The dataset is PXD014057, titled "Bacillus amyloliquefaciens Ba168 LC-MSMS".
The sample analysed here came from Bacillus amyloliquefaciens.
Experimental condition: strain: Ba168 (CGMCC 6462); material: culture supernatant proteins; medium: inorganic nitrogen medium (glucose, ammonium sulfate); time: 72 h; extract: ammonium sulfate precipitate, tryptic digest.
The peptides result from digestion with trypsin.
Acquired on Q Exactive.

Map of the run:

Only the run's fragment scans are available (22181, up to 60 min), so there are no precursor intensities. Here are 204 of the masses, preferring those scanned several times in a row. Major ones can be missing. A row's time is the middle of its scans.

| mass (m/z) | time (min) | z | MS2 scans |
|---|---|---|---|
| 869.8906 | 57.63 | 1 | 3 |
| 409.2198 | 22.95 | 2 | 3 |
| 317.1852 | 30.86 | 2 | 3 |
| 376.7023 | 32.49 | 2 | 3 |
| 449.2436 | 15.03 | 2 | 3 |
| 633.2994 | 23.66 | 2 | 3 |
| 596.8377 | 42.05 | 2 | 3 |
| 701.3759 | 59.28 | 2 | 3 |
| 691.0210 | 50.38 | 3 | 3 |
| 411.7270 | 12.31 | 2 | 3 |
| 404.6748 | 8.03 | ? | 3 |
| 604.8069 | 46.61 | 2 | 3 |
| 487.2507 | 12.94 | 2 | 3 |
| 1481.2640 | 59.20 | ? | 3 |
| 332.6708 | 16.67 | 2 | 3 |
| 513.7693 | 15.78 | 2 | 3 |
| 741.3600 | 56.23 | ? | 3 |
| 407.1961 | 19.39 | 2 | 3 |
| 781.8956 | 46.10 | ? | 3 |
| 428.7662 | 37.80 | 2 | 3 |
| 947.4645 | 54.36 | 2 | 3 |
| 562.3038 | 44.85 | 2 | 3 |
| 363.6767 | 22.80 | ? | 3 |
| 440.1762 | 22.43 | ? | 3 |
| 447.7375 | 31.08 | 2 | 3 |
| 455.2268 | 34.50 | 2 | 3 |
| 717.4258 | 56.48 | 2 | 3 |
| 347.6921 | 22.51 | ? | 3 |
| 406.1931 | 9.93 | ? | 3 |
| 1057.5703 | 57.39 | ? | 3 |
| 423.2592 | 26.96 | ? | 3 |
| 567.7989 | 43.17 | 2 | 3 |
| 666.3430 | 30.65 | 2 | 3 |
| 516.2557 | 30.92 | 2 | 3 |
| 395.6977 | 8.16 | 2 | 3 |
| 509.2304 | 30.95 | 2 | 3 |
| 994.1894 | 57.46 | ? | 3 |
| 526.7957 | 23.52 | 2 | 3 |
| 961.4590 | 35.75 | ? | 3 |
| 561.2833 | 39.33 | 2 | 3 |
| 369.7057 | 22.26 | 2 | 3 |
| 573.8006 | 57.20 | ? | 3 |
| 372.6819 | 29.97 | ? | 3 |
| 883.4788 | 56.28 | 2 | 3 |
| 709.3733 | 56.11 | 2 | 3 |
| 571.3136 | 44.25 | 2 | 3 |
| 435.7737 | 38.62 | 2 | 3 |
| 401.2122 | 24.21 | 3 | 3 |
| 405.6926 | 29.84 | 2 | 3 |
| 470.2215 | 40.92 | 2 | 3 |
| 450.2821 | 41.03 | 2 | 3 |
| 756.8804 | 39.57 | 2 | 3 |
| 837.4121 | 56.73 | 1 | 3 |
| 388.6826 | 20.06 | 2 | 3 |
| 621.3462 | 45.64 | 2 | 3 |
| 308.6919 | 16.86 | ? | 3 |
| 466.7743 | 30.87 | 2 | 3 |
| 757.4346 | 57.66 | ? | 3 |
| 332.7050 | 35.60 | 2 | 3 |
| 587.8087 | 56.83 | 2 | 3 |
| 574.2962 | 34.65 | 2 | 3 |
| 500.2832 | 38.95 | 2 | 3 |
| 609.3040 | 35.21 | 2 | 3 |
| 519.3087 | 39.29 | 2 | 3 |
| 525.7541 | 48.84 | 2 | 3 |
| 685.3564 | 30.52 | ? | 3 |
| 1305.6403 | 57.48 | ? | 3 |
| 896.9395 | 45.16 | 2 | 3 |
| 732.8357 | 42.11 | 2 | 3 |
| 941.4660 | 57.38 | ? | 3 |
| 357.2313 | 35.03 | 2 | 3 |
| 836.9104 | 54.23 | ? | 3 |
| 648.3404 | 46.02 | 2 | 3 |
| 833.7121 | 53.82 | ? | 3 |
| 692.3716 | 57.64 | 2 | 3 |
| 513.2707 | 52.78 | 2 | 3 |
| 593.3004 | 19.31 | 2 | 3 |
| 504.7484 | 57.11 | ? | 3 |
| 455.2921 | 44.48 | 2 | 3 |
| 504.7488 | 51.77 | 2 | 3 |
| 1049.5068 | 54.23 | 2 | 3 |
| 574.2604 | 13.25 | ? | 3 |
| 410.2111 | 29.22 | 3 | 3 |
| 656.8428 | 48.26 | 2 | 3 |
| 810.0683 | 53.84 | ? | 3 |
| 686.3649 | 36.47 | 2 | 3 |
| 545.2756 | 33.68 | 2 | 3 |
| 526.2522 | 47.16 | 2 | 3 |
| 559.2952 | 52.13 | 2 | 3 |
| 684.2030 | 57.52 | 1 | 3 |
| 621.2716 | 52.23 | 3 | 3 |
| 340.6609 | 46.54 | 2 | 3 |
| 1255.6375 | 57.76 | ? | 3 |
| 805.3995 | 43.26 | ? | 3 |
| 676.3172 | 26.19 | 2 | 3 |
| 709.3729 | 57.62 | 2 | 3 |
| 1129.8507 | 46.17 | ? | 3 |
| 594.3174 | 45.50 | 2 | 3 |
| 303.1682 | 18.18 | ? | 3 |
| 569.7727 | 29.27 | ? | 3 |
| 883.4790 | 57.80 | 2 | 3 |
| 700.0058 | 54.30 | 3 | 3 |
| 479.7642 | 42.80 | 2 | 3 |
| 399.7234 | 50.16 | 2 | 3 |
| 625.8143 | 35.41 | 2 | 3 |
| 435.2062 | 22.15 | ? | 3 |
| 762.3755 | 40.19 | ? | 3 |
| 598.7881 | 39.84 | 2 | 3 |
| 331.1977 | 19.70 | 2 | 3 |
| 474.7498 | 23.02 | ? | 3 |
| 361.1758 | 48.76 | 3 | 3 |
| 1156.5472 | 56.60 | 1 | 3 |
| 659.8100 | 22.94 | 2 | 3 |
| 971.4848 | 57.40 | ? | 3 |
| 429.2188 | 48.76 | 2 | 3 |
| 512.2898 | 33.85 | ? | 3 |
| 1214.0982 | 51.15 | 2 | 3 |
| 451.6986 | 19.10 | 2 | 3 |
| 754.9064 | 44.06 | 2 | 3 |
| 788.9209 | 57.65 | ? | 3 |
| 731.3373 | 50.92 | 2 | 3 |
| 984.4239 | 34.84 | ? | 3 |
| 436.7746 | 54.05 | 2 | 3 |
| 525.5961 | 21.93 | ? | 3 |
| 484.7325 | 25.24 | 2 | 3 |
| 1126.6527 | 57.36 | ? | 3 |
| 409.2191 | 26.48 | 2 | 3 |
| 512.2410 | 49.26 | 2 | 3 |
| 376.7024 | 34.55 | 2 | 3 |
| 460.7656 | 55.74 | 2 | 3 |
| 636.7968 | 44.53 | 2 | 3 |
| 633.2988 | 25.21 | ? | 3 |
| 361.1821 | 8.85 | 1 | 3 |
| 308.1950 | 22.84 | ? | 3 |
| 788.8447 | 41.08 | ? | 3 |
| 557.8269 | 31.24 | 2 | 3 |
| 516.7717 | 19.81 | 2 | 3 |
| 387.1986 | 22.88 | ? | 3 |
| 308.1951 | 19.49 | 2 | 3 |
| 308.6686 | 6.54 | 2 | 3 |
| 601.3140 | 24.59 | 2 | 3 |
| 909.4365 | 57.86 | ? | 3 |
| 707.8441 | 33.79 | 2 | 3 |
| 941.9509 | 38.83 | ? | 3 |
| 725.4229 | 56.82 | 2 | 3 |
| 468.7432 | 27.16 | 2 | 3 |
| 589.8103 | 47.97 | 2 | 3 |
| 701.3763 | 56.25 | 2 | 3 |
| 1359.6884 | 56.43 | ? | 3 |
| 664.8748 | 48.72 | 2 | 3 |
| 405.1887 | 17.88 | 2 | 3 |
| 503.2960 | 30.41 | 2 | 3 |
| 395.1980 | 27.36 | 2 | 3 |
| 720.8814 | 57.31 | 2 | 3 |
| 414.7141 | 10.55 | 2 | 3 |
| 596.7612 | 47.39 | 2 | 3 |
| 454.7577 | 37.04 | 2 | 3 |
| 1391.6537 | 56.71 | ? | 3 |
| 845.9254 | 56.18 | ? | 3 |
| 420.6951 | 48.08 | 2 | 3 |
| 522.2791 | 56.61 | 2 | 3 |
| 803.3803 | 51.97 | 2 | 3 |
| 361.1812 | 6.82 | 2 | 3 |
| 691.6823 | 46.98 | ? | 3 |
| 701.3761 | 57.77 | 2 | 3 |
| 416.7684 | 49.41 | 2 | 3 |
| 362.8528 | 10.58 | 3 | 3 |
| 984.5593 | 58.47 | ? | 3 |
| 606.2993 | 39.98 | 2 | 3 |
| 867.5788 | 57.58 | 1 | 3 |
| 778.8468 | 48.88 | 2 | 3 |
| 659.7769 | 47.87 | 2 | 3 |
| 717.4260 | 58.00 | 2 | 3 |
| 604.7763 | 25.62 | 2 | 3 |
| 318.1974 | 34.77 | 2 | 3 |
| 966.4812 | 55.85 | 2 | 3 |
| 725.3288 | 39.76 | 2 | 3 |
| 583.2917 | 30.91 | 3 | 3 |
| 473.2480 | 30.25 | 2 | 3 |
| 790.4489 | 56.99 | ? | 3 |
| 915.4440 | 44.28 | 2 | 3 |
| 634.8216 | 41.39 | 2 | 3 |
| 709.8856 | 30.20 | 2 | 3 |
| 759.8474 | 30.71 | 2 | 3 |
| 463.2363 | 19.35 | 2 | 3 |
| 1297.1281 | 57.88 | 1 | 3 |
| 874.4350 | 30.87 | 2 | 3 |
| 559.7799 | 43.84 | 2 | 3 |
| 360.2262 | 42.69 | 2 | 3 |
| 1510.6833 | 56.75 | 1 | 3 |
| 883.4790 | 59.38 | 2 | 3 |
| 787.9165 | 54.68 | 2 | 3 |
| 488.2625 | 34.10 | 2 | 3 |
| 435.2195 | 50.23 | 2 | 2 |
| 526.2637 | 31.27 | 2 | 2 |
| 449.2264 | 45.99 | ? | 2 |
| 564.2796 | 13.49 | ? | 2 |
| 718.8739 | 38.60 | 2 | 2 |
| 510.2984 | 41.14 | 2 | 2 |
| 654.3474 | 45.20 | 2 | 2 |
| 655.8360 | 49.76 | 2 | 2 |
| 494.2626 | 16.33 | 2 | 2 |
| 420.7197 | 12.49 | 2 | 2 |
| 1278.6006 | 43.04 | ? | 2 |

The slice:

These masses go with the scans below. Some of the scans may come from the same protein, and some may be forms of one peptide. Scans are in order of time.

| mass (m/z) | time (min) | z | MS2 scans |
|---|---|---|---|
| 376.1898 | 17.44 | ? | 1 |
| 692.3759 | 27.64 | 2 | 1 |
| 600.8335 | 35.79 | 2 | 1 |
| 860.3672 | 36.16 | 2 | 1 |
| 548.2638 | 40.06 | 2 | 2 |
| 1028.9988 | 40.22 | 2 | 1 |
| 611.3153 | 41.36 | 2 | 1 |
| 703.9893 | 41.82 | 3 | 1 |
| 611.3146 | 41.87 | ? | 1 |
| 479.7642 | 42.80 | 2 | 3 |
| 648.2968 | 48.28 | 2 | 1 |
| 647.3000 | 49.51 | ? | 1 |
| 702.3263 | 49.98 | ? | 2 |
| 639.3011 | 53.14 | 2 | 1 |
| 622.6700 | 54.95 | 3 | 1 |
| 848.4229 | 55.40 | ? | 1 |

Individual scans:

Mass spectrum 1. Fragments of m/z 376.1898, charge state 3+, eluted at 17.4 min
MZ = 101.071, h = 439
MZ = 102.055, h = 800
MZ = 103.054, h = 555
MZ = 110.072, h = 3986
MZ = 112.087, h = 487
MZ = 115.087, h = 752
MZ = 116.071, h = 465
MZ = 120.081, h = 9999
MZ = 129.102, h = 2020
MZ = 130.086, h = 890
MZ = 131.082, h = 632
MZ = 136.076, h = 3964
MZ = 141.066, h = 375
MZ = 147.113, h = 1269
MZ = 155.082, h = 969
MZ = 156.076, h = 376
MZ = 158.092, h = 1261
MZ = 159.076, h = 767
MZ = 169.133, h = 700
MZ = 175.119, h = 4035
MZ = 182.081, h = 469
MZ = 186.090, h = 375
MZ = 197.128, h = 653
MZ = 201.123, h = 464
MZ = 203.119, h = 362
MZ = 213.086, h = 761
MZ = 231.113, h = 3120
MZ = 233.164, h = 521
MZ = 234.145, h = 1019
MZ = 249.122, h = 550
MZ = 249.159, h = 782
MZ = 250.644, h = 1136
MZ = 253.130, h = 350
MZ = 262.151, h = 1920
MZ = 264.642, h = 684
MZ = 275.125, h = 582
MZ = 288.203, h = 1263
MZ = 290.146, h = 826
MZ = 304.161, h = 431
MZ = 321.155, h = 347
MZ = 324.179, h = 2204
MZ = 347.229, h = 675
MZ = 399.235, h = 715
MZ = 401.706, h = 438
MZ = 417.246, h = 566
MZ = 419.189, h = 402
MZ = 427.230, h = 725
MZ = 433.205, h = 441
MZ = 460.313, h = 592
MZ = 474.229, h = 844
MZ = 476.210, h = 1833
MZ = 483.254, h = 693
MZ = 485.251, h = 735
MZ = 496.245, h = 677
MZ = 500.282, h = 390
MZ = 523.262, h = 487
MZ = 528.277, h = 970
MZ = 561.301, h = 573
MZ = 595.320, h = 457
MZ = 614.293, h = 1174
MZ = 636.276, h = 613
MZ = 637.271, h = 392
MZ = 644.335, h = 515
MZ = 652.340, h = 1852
Labelled peaks:
175.119 y1+ +R
304.161 y2+ +E
433.205 y3+ +E
561.301 y4+ +K
158.092 y1-NH3+
644.335 y5-CH4SO+
233.164 a2+
102.055 Imm-E
112.087 Imm-R-NH3
120.081 Imm-F
Sequences that fit:
1. FISAM(ox)KEER - 0.95
Source protein: 6-phosphogluconate dehydrogenase, decarboxylating (BKP66_13560, A0A9Q3LFR3)

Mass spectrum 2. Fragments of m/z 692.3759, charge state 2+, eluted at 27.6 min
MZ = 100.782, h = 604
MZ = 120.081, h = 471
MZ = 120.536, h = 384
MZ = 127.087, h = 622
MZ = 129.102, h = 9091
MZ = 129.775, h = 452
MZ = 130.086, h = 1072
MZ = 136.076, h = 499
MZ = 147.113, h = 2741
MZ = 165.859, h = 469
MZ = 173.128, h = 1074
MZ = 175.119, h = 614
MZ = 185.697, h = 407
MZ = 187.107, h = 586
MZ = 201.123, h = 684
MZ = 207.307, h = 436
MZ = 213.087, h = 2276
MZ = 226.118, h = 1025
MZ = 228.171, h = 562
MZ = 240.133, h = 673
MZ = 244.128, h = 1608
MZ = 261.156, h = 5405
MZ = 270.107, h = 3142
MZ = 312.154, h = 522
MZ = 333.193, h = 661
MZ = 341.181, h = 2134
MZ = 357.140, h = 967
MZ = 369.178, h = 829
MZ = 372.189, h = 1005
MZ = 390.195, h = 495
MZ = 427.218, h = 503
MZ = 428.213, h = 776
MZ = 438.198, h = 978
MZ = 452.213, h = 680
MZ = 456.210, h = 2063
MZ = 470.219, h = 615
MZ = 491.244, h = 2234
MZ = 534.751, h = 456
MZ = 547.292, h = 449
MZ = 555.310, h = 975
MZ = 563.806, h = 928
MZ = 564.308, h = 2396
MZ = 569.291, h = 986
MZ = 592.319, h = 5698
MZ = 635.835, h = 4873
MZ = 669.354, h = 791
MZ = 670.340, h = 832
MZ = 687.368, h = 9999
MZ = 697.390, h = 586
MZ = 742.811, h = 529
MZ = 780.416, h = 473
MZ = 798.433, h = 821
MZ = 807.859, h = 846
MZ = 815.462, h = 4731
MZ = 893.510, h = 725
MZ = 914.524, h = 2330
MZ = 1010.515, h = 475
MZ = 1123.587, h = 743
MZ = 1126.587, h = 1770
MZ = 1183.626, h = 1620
Labelled peaks:
147.113 y1+ +K
261.156 y2+ +N
390.195 y3+ +E
491.244 y4+ +T
687.368 y6+ +PV
815.462 y7+ +K
914.524 y8+ +V
563.806 y10++ +PD
1183.626 y11+ +G
592.319 y11++
635.835 y12++ +S
201.123 b2+ +LS
470.219 b5+ +GPD
569.291 b6+ +V
697.390 b7+ +K
893.510 b9+ +PV
1123.587 b11+ +TE
129.102 y1-H2O+
130.086 y1-NH3+
244.128 y2-NH3+
372.189 y3-H2O+
669.354 y6-H2O+
670.340 y6-NH3+
798.433 y7-NH3+
240.133 b3-H2O+
452.213 b5-H2O+
173.128 a2+
213.087 int PD
228.171 int VK
270.107 int GPD
312.154 int PDV
357.140 int SGPD
369.178 int GPDV
427.218 int PVTE
Sequences that fit:
1. LSGPDVKPVTENK - 0.99
Source protein: 6-phosphogluconate dehydrogenase, decarboxylating (BKP66_13560, A0A9Q3LFR3)

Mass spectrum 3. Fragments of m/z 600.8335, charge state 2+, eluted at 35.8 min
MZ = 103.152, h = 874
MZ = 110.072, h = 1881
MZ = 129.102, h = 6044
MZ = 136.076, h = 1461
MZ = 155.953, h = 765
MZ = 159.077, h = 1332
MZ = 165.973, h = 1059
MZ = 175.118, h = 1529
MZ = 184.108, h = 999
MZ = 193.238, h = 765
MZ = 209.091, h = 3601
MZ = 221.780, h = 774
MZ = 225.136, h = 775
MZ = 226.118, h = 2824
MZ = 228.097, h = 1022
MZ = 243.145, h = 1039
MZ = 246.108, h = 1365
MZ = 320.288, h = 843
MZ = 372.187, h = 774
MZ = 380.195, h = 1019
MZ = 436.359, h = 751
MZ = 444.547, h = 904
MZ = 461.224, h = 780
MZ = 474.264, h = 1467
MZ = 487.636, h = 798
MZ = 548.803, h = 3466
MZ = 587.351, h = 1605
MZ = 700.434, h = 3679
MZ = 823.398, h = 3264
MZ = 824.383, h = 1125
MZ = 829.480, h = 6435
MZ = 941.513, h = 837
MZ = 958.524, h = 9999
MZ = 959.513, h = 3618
Labelled peaks:
175.118 y1+ +R
474.264 y4+ +EAV
587.351 y5+ +I
700.434 y6+ +L
829.480 y7+ +E
958.524 y8+ +E
243.145 b2+ +NK
372.187 b3+ +E
225.136 b2-H2O+
226.118 b2-NH3+
Sequences that fit:
1. NKEELIEAVR - 0.99
Source protein: 6-phosphogluconate dehydrogenase, decarboxylating (BKP66_13560, A0A9Q3LFR3)

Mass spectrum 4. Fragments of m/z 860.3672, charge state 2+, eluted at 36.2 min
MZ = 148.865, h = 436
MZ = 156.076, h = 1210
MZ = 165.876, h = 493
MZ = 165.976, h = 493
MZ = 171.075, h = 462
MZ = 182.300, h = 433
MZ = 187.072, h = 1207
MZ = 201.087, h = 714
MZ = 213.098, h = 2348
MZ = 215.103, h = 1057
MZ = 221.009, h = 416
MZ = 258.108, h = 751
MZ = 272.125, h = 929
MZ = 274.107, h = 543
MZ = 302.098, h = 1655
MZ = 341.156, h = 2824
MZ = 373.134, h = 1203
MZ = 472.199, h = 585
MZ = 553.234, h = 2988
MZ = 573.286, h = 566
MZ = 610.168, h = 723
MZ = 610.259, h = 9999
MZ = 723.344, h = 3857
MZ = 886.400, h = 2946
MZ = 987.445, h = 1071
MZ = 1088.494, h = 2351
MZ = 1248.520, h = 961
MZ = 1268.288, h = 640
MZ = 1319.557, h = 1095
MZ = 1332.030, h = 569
Labelled peaks:
156.076 y1+ +H
213.098 y2+ +G
341.156 y4+ +GA
553.234 y6+ +PD
610.259 y7+ +G
723.344 y8+ +I
886.400 y9+ +Y
987.445 y10+ +T
1088.494 y11+ +T
1248.520 y12+ +C(cam)
1319.557 y13+ +A
215.103 b2+ +VD
272.125 b3+ +G
472.199 b5+ +EA
187.072 int GE
201.087 int EA
258.108 int GEA
302.098 int DGE
373.134 int DGEA
Sequences that fit:
1. VDGEAC(cam)TTYIGPDGAGH - 0.99
Source protein: 6-phosphogluconate dehydrogenase, decarboxylating (BKP66_13560, A0A9Q3LFR3)

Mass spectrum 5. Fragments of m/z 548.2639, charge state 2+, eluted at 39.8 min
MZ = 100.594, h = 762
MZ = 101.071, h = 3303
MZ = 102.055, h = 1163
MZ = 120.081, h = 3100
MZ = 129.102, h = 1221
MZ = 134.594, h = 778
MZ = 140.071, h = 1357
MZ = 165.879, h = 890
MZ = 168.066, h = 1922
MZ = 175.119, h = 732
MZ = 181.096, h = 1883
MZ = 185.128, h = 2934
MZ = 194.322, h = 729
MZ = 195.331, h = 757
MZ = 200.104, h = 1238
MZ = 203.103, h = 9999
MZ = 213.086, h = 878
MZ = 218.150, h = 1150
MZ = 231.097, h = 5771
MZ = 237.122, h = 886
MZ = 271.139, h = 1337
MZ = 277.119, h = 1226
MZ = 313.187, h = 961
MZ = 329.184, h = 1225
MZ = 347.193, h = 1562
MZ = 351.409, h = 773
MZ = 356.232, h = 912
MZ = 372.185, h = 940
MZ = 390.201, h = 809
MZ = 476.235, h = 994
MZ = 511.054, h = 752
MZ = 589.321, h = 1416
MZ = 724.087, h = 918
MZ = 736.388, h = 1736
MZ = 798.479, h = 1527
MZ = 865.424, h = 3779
Labelled peaks:
218.150 y2+ +AK
347.193 y3+ +E
476.235 y4+ +E
589.321 y5+ +L
736.388 y6+ +F
865.424 y7+ +E
231.097 b2+ +TE
129.102 y1-H2O+
329.184 y3-H2O+
213.086 b2-H2O+
203.103 a2+
277.119 int EF
390.201 int EFL
102.055 Imm-E
120.081 Imm-F
Sequences that fit:
1. TEEFLEEAK - 0.99
Source protein: 6-phosphogluconate dehydrogenase, decarboxylating (BKP66_13560, A0A9Q3LFR3)

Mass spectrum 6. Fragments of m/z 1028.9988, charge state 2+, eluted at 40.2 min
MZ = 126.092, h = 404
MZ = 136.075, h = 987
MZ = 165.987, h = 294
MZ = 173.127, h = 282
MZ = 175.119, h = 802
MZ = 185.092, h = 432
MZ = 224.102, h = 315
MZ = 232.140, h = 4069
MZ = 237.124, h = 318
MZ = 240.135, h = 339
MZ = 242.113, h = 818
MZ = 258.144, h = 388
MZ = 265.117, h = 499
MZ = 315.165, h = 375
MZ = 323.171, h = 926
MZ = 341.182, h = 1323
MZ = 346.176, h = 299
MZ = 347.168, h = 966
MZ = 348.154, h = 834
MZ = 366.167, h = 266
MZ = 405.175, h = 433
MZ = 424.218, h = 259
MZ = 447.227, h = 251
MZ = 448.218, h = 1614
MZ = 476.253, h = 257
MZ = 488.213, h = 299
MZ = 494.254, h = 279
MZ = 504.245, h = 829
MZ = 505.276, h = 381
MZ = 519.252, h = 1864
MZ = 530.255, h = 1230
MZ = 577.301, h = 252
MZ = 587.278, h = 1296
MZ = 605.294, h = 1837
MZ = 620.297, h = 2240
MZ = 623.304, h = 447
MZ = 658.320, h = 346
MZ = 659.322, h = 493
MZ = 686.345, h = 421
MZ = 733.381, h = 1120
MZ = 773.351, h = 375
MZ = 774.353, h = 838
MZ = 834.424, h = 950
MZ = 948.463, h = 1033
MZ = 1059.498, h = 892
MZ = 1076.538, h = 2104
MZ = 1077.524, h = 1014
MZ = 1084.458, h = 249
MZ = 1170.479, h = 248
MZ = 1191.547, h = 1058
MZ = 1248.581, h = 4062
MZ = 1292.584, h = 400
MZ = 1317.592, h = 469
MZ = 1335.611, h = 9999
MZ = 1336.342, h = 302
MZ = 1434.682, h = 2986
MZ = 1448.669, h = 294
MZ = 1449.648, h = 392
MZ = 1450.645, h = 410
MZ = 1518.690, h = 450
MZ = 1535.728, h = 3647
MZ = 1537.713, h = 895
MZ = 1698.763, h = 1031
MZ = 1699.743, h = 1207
Labelled peaks: none
Sequences that fit: unknown

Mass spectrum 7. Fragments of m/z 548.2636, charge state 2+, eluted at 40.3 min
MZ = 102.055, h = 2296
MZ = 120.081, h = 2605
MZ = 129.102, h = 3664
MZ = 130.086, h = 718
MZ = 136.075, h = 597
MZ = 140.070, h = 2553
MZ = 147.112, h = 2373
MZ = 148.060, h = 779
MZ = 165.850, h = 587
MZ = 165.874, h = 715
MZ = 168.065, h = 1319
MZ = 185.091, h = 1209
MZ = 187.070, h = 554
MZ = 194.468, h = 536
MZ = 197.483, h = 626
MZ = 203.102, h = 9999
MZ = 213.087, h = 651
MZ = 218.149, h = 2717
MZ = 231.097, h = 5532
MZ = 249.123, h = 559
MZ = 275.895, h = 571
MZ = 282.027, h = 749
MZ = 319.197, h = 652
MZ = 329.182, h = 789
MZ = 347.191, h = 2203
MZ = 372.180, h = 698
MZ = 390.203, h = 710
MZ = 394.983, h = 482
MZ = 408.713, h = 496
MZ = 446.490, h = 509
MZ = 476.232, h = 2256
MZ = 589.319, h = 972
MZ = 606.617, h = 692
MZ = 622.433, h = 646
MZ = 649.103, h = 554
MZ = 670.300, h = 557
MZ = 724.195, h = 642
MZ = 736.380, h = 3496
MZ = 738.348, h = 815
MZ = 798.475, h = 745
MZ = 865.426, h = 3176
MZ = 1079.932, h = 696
Same precursor as scan 5. Shared peaks include scan 5's b2+, y2+, y3+, y4+, y5+, y6+ and y7+.
Labelled peaks:
147.112 y1+ +K
218.149 y2+ +A
347.191 y3+ +E
476.232 y4+ +E
589.319 y5+ +L
736.380 y6+ +F
865.426 y7+ +E
231.097 b2+ +TE
129.102 y1-H2O+
130.086 y1-NH3+
329.182 y3-H2O+
213.087 b2-H2O+
203.102 a2+
390.203 int EFL
102.055 Imm-E
120.081 Imm-F
Sequences that fit:
1. TEEFLEEAK - 0.99
Source protein: 6-phosphogluconate dehydrogenase, decarboxylating (BKP66_13560, A0A9Q3LFR3)

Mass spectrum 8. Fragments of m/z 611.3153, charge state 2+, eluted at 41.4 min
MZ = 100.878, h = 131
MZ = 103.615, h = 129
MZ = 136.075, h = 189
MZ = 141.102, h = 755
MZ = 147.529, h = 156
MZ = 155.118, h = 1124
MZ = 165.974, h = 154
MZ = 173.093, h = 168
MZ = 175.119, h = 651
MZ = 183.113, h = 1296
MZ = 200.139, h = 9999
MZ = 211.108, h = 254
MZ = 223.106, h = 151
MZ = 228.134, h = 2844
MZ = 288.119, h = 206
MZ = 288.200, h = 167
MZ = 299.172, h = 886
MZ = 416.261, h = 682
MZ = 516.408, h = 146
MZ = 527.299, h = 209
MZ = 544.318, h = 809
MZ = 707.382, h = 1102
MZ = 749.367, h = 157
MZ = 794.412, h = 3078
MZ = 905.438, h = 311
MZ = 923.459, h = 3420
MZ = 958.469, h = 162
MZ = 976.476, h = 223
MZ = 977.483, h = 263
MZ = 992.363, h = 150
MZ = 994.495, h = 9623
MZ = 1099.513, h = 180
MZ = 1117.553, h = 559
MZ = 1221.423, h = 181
Labelled peaks:
175.119 y1+ +R
288.200 y2+ +L
416.261 y4+ +GA
544.318 y5+ +Q
707.382 y6+ +Y
794.412 y7+ +S
923.459 y8+ +E
994.495 y9+ +A
228.134 b2+ +NI
299.172 b3+ +A
527.299 y5-NH3+
905.438 y8-H2O+
976.476 y9-H2O+
211.108 b2-NH3+
200.139 a2+
288.119 int AES
136.075 Imm-Y
977.483 y9-H2O+ isotope
Sequences that fit:
1. NIAESYQGALR - 0.99
Source protein: 6-phosphogluconate dehydrogenase, decarboxylating (BKP66_13560, A0A9Q3LFR3)

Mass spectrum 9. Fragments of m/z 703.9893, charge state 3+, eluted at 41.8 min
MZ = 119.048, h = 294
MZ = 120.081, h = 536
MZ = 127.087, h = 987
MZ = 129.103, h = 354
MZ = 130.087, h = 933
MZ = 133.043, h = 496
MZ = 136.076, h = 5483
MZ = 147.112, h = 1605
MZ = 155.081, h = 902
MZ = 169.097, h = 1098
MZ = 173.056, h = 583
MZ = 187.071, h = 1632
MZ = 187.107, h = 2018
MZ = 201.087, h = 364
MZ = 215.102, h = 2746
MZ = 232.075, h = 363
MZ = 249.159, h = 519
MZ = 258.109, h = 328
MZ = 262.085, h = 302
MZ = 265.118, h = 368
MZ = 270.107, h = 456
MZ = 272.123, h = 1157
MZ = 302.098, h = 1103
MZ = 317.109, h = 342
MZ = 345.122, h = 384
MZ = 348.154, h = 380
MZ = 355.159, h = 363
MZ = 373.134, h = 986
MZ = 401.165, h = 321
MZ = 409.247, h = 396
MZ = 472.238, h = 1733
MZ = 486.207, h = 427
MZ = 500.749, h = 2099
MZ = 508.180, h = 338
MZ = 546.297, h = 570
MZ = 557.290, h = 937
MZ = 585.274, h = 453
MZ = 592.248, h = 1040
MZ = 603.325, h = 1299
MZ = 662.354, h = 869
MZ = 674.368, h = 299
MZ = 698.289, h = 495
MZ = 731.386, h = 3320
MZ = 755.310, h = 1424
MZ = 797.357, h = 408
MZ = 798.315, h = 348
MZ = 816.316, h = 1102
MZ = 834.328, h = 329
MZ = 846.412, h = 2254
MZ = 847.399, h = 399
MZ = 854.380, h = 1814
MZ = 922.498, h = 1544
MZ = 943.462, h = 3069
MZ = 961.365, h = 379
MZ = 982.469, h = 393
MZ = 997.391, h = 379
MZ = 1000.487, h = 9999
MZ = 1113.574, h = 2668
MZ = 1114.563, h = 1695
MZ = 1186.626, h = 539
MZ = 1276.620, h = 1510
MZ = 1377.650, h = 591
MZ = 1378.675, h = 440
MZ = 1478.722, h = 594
Compared with scan 4, the neutral mass is about 390.23 Da heavier. Shared peaks include that scan's b2+ and b3+. Moved by the same mass: scan 4's y1+ to 546.297 (y4+ here), y2+ to 603.325 (y5+ here), y4+ to 731.386 (y7+ here), y6+ to 943.462 (y9+ here), y7+ to 1000.487 (y10+ here).
Labelled peaks:
147.112 y1+ +K
409.247 y3+ +YV
546.297 y4+ +H
603.325 y5+ +G
674.368 y6+ +A
731.386 y7+ +G
846.412 y8+ +D
943.462 y9+ +P
472.238 y9++
1000.487 y10+ +G
500.749 y10++
1113.574 y11+ +I
557.290 y11++
1276.620 y12+ +Y
1478.722 y14+ +TT
215.102 b2+ +VD
272.123 b3+ +G
401.165 b4+ +E
834.328 b8+
997.391 b9+ +Y
129.103 y1-H2O+
130.087 y1-NH3+
982.469 y10-H2O+
816.316 b8-H2O+
187.107 a2+
127.087 int GP-CO
155.081 int GP
173.056 int DG
187.071 int GE
201.087 int EA
232.075 int AC(cam)
258.109 int GEA
262.085 int C(cam)T
265.118 int TY
270.107 int GPD
302.098 int DGE
373.134 int DGEA
133.043 Imm-C(cam)
136.076 Imm-Y
Sequences that fit:
1. VDGEAC(cam)TTYIGPDGAGHYVK - 0.99
Source protein: 6-phosphogluconate dehydrogenase, decarboxylating (BKP66_13560, A0A9Q3LFR3)

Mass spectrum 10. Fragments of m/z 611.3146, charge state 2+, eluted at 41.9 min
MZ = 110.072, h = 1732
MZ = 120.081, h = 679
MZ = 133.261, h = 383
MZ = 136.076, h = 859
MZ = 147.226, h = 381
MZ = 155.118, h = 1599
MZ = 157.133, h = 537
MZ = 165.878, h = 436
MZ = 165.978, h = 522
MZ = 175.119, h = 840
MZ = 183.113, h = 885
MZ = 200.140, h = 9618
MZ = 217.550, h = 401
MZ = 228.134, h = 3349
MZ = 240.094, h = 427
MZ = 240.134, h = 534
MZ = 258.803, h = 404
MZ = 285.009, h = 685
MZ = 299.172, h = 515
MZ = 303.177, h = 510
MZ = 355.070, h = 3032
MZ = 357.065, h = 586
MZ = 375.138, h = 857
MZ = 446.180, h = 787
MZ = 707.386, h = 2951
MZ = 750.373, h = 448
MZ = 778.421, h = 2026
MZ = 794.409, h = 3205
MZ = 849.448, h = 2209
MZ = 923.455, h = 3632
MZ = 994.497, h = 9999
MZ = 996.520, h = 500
The same precursor as scan 8. Recurring here: that scan's b2+, b3+, y1+, y6+, y7+, y8+ and y9+.
Labelled peaks:
175.119 y1+ +R
707.386 y6+
794.409 y7+ +S
923.455 y8+ +E
994.497 y9+ +A
228.134 b2+ +NI
299.172 b3+ +A
200.140 a2+
136.076 Imm-Y
Sequences that fit:
1. NIAESYQGALR - 0.99
Source protein: 6-phosphogluconate dehydrogenase, decarboxylating (BKP66_13560, A0A9Q3LFR3)

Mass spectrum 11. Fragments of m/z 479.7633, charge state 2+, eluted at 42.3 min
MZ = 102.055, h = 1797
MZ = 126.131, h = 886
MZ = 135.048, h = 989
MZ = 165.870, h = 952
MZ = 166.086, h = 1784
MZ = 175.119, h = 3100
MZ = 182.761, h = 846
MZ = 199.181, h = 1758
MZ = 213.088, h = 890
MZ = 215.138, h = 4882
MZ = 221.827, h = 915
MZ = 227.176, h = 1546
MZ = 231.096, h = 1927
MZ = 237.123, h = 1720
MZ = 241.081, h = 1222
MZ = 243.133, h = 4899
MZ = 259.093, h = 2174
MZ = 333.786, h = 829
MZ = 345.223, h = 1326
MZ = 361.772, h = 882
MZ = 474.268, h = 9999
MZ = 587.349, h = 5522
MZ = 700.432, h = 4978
Relative to scan 3, the neutral mass is about 242.14 Da lighter. The peaks in common include that scan's y1+, y4+, y5+ and y6+.
Labelled peaks:
175.119 y1+ +R
345.223 y3+ +AV
474.268 y4+ +E
587.349 y5+ +I
700.432 y6+ +L
259.093 b2+ +EE
241.081 b2-H2O+
102.055 a1+
231.096 a2+
199.181 int LI-CO
215.138 int EL-CO
227.176 int LI
243.133 int EL
Sequences that fit:
1. EELIEAVR - 0.99
Source protein: 6-phosphogluconate dehydrogenase, decarboxylating (BKP66_13560, A0A9Q3LFR3)

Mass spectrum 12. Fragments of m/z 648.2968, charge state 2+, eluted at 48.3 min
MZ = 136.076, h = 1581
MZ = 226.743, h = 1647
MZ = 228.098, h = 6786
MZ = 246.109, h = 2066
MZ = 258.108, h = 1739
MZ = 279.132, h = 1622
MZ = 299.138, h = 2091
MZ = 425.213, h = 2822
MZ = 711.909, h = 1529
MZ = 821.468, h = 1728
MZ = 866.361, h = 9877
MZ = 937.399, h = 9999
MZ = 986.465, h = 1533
Labelled peaks:
425.213 y3+ +SYR
866.361 y6+ +YYD
937.399 y7+ +A
246.109 b3+ +SSA
228.098 b3-H2O+
136.076 Imm-Y
Sequences that fit:
1. SSALAYYDSYR - 0.85
2. something unlisted - 0.15
Source protein: 6-phosphogluconate dehydrogenase, decarboxylating (BKP66_13560, A0A9Q3LFR3)

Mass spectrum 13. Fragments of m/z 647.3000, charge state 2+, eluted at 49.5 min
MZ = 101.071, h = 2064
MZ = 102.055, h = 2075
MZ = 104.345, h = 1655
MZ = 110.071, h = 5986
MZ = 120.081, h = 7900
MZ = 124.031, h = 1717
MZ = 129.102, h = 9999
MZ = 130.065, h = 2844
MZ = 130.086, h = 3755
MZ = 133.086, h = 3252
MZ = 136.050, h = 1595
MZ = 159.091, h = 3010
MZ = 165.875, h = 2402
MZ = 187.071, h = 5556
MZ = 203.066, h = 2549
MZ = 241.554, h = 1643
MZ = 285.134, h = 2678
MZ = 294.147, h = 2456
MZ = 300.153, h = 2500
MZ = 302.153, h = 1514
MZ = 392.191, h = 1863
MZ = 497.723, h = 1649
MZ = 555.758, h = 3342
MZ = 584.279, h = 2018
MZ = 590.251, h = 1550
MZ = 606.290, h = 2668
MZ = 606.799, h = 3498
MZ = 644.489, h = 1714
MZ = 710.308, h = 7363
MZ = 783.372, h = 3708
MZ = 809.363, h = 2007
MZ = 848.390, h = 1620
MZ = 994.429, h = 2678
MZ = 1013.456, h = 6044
Labelled peaks:
294.147 y2+ +M(ox)K
710.308 y5+ +TEW
994.429 y7+ +FH
497.723 y7++
187.071 b2+ +EG
300.153 b3+ +I
584.279 b5+ +FH
129.102 y1-H2O+
130.086 y1-NH3+
783.372 y6-CH4SO+
102.055 a1+
285.134 int FH
110.071 Imm-H
120.081 Imm-F
159.091 Imm-W
Sequences that fit:
1. EGIFHTEWM(ox)K - 0.90
Source protein: 6-phosphogluconate dehydrogenase, decarboxylating (BKP66_13560, A0A9Q3LFR3)

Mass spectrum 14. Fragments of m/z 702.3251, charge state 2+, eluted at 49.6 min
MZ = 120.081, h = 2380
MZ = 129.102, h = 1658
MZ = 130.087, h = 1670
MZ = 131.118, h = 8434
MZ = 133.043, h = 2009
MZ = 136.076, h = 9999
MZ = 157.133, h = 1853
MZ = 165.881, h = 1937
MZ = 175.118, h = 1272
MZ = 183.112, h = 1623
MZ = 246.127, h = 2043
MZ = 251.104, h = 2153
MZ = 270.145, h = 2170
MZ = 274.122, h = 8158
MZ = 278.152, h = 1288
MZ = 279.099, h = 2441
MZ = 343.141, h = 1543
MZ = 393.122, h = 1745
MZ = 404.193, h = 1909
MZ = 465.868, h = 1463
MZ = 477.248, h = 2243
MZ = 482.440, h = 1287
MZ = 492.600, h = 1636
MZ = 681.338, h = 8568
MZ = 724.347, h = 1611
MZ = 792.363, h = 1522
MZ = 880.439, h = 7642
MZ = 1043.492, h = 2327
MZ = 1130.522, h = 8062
Labelled peaks:
278.152 y2+ +MK
477.248 y4+ +AQ
681.338 y6+ +GF
880.439 y8+ +AQ
1043.492 y9+ +Y
1130.522 y10+ +S
274.122 b2+ +IC(cam)
129.102 y1-H2O+
130.087 y1-NH3+
792.363 y7-NH3+
343.141 b3-H2O+
246.127 a2+
251.104 int SY
404.193 int AQGF
120.081 Imm-F
133.043 Imm-C(cam)
136.076 Imm-Y
Sequences that fit:
1. IC(cam)SYAQGFAQMK - 0.99
Source protein: 6-phosphogluconate dehydrogenase, decarboxylating (BKP66_13560, A0A9Q3LFR3)

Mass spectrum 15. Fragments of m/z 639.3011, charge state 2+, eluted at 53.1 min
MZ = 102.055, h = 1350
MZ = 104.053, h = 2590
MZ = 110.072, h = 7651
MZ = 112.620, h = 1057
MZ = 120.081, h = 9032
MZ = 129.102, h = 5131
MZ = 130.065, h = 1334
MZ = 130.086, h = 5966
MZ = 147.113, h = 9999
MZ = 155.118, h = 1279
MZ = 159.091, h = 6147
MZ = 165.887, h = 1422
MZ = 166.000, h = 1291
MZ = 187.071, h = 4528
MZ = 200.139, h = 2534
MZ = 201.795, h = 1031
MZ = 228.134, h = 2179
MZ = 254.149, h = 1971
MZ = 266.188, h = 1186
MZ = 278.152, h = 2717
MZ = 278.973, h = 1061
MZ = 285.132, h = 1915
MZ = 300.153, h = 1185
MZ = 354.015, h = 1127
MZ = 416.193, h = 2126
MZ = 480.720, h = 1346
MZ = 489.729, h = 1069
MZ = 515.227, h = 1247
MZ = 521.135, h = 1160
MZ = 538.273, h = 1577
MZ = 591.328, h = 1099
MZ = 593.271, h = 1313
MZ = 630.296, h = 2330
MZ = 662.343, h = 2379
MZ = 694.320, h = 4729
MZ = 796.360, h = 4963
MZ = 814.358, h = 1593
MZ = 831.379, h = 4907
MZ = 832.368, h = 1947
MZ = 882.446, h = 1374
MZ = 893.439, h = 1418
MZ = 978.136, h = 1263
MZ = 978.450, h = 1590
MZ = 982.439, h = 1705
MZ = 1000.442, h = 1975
Against scan 13, the neutral mass is about 16.00 Da lighter. Shared peaks include scan 13's b2+ and b3+. Moved by the same mass, divided by the ion's charge: scan 13's y2+ to 278.152, y5+ to 694.320, y7+ to 978.450, y7++ to 489.729.
Labelled peaks:
147.113 y1+ +K
278.152 y2+ +M
593.271 y4+ +EW
694.320 y5+ +T
831.379 y6+ +H
416.193 y6++
978.450 y7+ +F
489.729 y7++
187.071 b2+ +EG
300.153 b3+ +I
814.358 b7+
1000.442 b8+ +W
129.102 y1-H2O+
130.086 y1-NH3+
480.720 y7-H2O++
796.360 b7-H2O+
982.439 b8-H2O+
102.055 a1+
630.296 parent-H2O++
285.132 int FH
104.053 Imm-M
110.072 Imm-H
120.081 Imm-F
159.091 Imm-W
Sequences that fit:
1. EGIFHTEWMK - 0.99
Source protein: 6-phosphogluconate dehydrogenase, decarboxylating (BKP66_13560, A0A9Q3LFR3)

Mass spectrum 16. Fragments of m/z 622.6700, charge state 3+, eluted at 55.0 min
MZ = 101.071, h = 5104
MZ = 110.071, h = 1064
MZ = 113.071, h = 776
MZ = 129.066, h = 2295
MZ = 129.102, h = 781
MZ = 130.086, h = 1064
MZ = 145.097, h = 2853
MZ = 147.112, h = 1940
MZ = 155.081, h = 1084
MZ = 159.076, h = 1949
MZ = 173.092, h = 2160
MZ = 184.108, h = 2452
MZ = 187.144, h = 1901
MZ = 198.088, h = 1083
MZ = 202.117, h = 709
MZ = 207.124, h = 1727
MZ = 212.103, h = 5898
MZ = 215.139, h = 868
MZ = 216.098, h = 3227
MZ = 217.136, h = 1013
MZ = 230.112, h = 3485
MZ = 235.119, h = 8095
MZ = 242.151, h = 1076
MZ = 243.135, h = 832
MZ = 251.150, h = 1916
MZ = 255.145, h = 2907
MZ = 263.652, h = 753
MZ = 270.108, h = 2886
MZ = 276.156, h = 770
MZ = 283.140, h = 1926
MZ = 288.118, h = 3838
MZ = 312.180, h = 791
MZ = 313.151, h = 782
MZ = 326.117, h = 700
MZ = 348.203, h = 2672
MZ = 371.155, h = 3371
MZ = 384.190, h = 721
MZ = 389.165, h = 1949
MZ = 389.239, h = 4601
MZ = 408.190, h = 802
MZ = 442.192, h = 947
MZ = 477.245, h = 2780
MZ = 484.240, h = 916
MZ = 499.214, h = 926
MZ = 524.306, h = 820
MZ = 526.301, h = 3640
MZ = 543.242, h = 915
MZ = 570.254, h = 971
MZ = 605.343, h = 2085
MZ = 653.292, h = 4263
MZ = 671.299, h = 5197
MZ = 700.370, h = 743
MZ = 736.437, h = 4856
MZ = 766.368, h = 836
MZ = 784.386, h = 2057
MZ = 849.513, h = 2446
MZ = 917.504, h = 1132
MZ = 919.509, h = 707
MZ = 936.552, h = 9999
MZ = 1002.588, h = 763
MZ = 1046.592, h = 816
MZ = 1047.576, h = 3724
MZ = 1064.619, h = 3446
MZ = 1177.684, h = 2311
Labelled peaks:
147.112 y1+ +K
276.156 y2+ +E
389.239 y3+ +L
526.301 y4+ +H
263.652 y4++
312.180 y5++ +P
736.437 y6+ +L
849.513 y7+ +L
936.552 y8+ +S
1064.619 y9+ +Q
1177.684 y10+ +I
129.066 b2+ +AG
230.112 b3+ +T
129.102 y1-H2O+
130.086 y1-NH3+
605.343 y5-H2O+
1046.592 y9-H2O+
1047.576 y9-NH3+
212.103 b3-H2O+
283.140 b4-H2O+
384.190 b5-H2O+
499.214 b6-H2O+
570.254 b7-H2O+
671.299 b8-H2O+
784.386 b9-H2O+
101.071 a2+
202.117 a3+
145.097 int TA-CO
155.081 int TA-H2O
159.076 int GT
173.092 int TA
187.144 int TI-CO
198.088 int QS-H2O
207.124 int PH-CO
215.139 int TI
216.098 int QS
235.119 int PH
242.151 int IQ
243.135 int LE
251.150 int HL
270.108 int ATD-H2O
288.118 int ATD
348.203 int LPH
389.165 int TATD
477.245 int PHLE
110.071 Imm-H
Sequences that fit:
1. AGTATDATIQSLLPHLEK - 0.99
Source protein: 6-phosphogluconate dehydrogenase, decarboxylating (BKP66_13560, A0A9Q3LFR3)

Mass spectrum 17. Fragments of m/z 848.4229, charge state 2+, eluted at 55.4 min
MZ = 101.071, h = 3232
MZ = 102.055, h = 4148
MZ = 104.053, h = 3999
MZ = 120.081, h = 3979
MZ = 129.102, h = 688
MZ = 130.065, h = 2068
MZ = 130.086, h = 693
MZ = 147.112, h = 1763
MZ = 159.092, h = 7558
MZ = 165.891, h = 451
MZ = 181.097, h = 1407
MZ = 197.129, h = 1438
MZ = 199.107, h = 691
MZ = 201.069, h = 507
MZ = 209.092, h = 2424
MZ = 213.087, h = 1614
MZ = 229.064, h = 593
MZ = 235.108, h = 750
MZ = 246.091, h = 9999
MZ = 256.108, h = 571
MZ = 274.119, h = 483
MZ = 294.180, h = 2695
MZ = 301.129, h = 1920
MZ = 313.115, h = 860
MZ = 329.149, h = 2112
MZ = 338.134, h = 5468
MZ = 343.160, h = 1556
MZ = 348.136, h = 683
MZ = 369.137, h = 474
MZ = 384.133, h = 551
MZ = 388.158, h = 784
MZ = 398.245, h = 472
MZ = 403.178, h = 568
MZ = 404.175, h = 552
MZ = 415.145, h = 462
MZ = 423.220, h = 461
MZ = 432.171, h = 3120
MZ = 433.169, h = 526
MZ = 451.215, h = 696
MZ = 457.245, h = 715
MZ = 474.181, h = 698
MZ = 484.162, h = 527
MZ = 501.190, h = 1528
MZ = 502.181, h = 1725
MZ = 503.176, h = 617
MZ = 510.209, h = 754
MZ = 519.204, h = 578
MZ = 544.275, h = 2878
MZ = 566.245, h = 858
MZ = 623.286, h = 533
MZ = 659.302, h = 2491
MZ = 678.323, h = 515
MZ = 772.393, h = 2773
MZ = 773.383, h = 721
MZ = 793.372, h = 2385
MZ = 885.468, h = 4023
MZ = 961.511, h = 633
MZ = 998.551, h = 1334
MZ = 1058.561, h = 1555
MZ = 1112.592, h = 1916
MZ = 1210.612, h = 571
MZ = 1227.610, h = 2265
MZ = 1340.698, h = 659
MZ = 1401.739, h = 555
Labelled peaks:
147.112 y1+ +K
294.180 y2+ +F
457.245 y3+ +Y
544.275 y4+ +S
659.302 y5+ +D
885.468 y7+ +LL
998.551 y8+ +L
1112.592 y9+ +N
1227.610 y10+ +D
1340.698 y11+ +L
129.102 y1-H2O+
130.086 y1-NH3+
209.092 b2-H2O+
338.134 b3-H2O+
451.215 b4-H2O+
566.245 b5-H2O+
793.372 b7-H2O+
102.055 a1+
199.107 a2+
343.160 int LDN
120.081 Imm-F
Sequences that fit:
1. EPELDNLLLDSYFK - 0.90
Source protein: 6-phosphogluconate dehydrogenase, decarboxylating (BKP66_13560, A0A9Q3LFR3)

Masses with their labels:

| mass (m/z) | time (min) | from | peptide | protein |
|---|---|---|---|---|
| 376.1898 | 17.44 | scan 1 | FISAM(ox)KEER | 6-phosphogluconate dehydrogenase, decarboxylating (A0A9Q3LFR3) |
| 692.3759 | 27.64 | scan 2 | LSGPDVKPVTENK | 6-phosphogluconate dehydrogenase, decarboxylating (A0A9Q3LFR3) |
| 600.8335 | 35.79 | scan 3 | NKEELIEAVR | 6-phosphogluconate dehydrogenase, decarboxylating (A0A9Q3LFR3) |
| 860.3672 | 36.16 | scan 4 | VDGEAC(cam)TTYIGPDGAGH | 6-phosphogluconate dehydrogenase, decarboxylating (A0A9Q3LFR3) |
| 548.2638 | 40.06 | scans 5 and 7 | TEEFLEEAK | 6-phosphogluconate dehydrogenase, decarboxylating (A0A9Q3LFR3) |
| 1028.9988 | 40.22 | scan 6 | unknown | - |
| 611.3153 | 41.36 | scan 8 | NIAESYQGALR | 6-phosphogluconate dehydrogenase, decarboxylating (A0A9Q3LFR3) |
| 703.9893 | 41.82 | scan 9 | VDGEAC(cam)TTYIGPDGAGHYVK | 6-phosphogluconate dehydrogenase, decarboxylating (A0A9Q3LFR3) |
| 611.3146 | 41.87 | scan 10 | NIAESYQGALR | 6-phosphogluconate dehydrogenase, decarboxylating (A0A9Q3LFR3) |
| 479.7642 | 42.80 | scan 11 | EELIEAVR | 6-phosphogluconate dehydrogenase, decarboxylating (A0A9Q3LFR3) |
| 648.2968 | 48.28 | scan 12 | SSALAYYDSYR | 6-phosphogluconate dehydrogenase, decarboxylating (A0A9Q3LFR3) |
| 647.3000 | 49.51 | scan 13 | EGIFHTEWM(ox)K | 6-phosphogluconate dehydrogenase, decarboxylating (A0A9Q3LFR3) |
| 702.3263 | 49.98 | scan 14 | IC(cam)SYAQGFAQMK | 6-phosphogluconate dehydrogenase, decarboxylating (A0A9Q3LFR3) |
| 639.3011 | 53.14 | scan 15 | EGIFHTEWMK | 6-phosphogluconate dehydrogenase, decarboxylating (A0A9Q3LFR3) |
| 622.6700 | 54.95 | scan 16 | AGTATDATIQSLLPHLEK | 6-phosphogluconate dehydrogenase, decarboxylating (A0A9Q3LFR3) |
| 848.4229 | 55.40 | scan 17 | EPELDNLLLDSYFK | 6-phosphogluconate dehydrogenase, decarboxylating (A0A9Q3LFR3) |

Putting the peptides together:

- Scans 1, 2, 3, 4, 5, 7, 8, 9, 10, 11, 12, 13, 14, 15, 16 and 17: 13 peptides of 6-phosphogluconate dehydrogenase, decarboxylating (BKP66_13560, A0A9Q3LFR3). These scans cover residues 39-47, 76-93, 163-182, 288-296, 303-323, 331-342, 382-406, 423-433 and 460-469 of its 469 residues.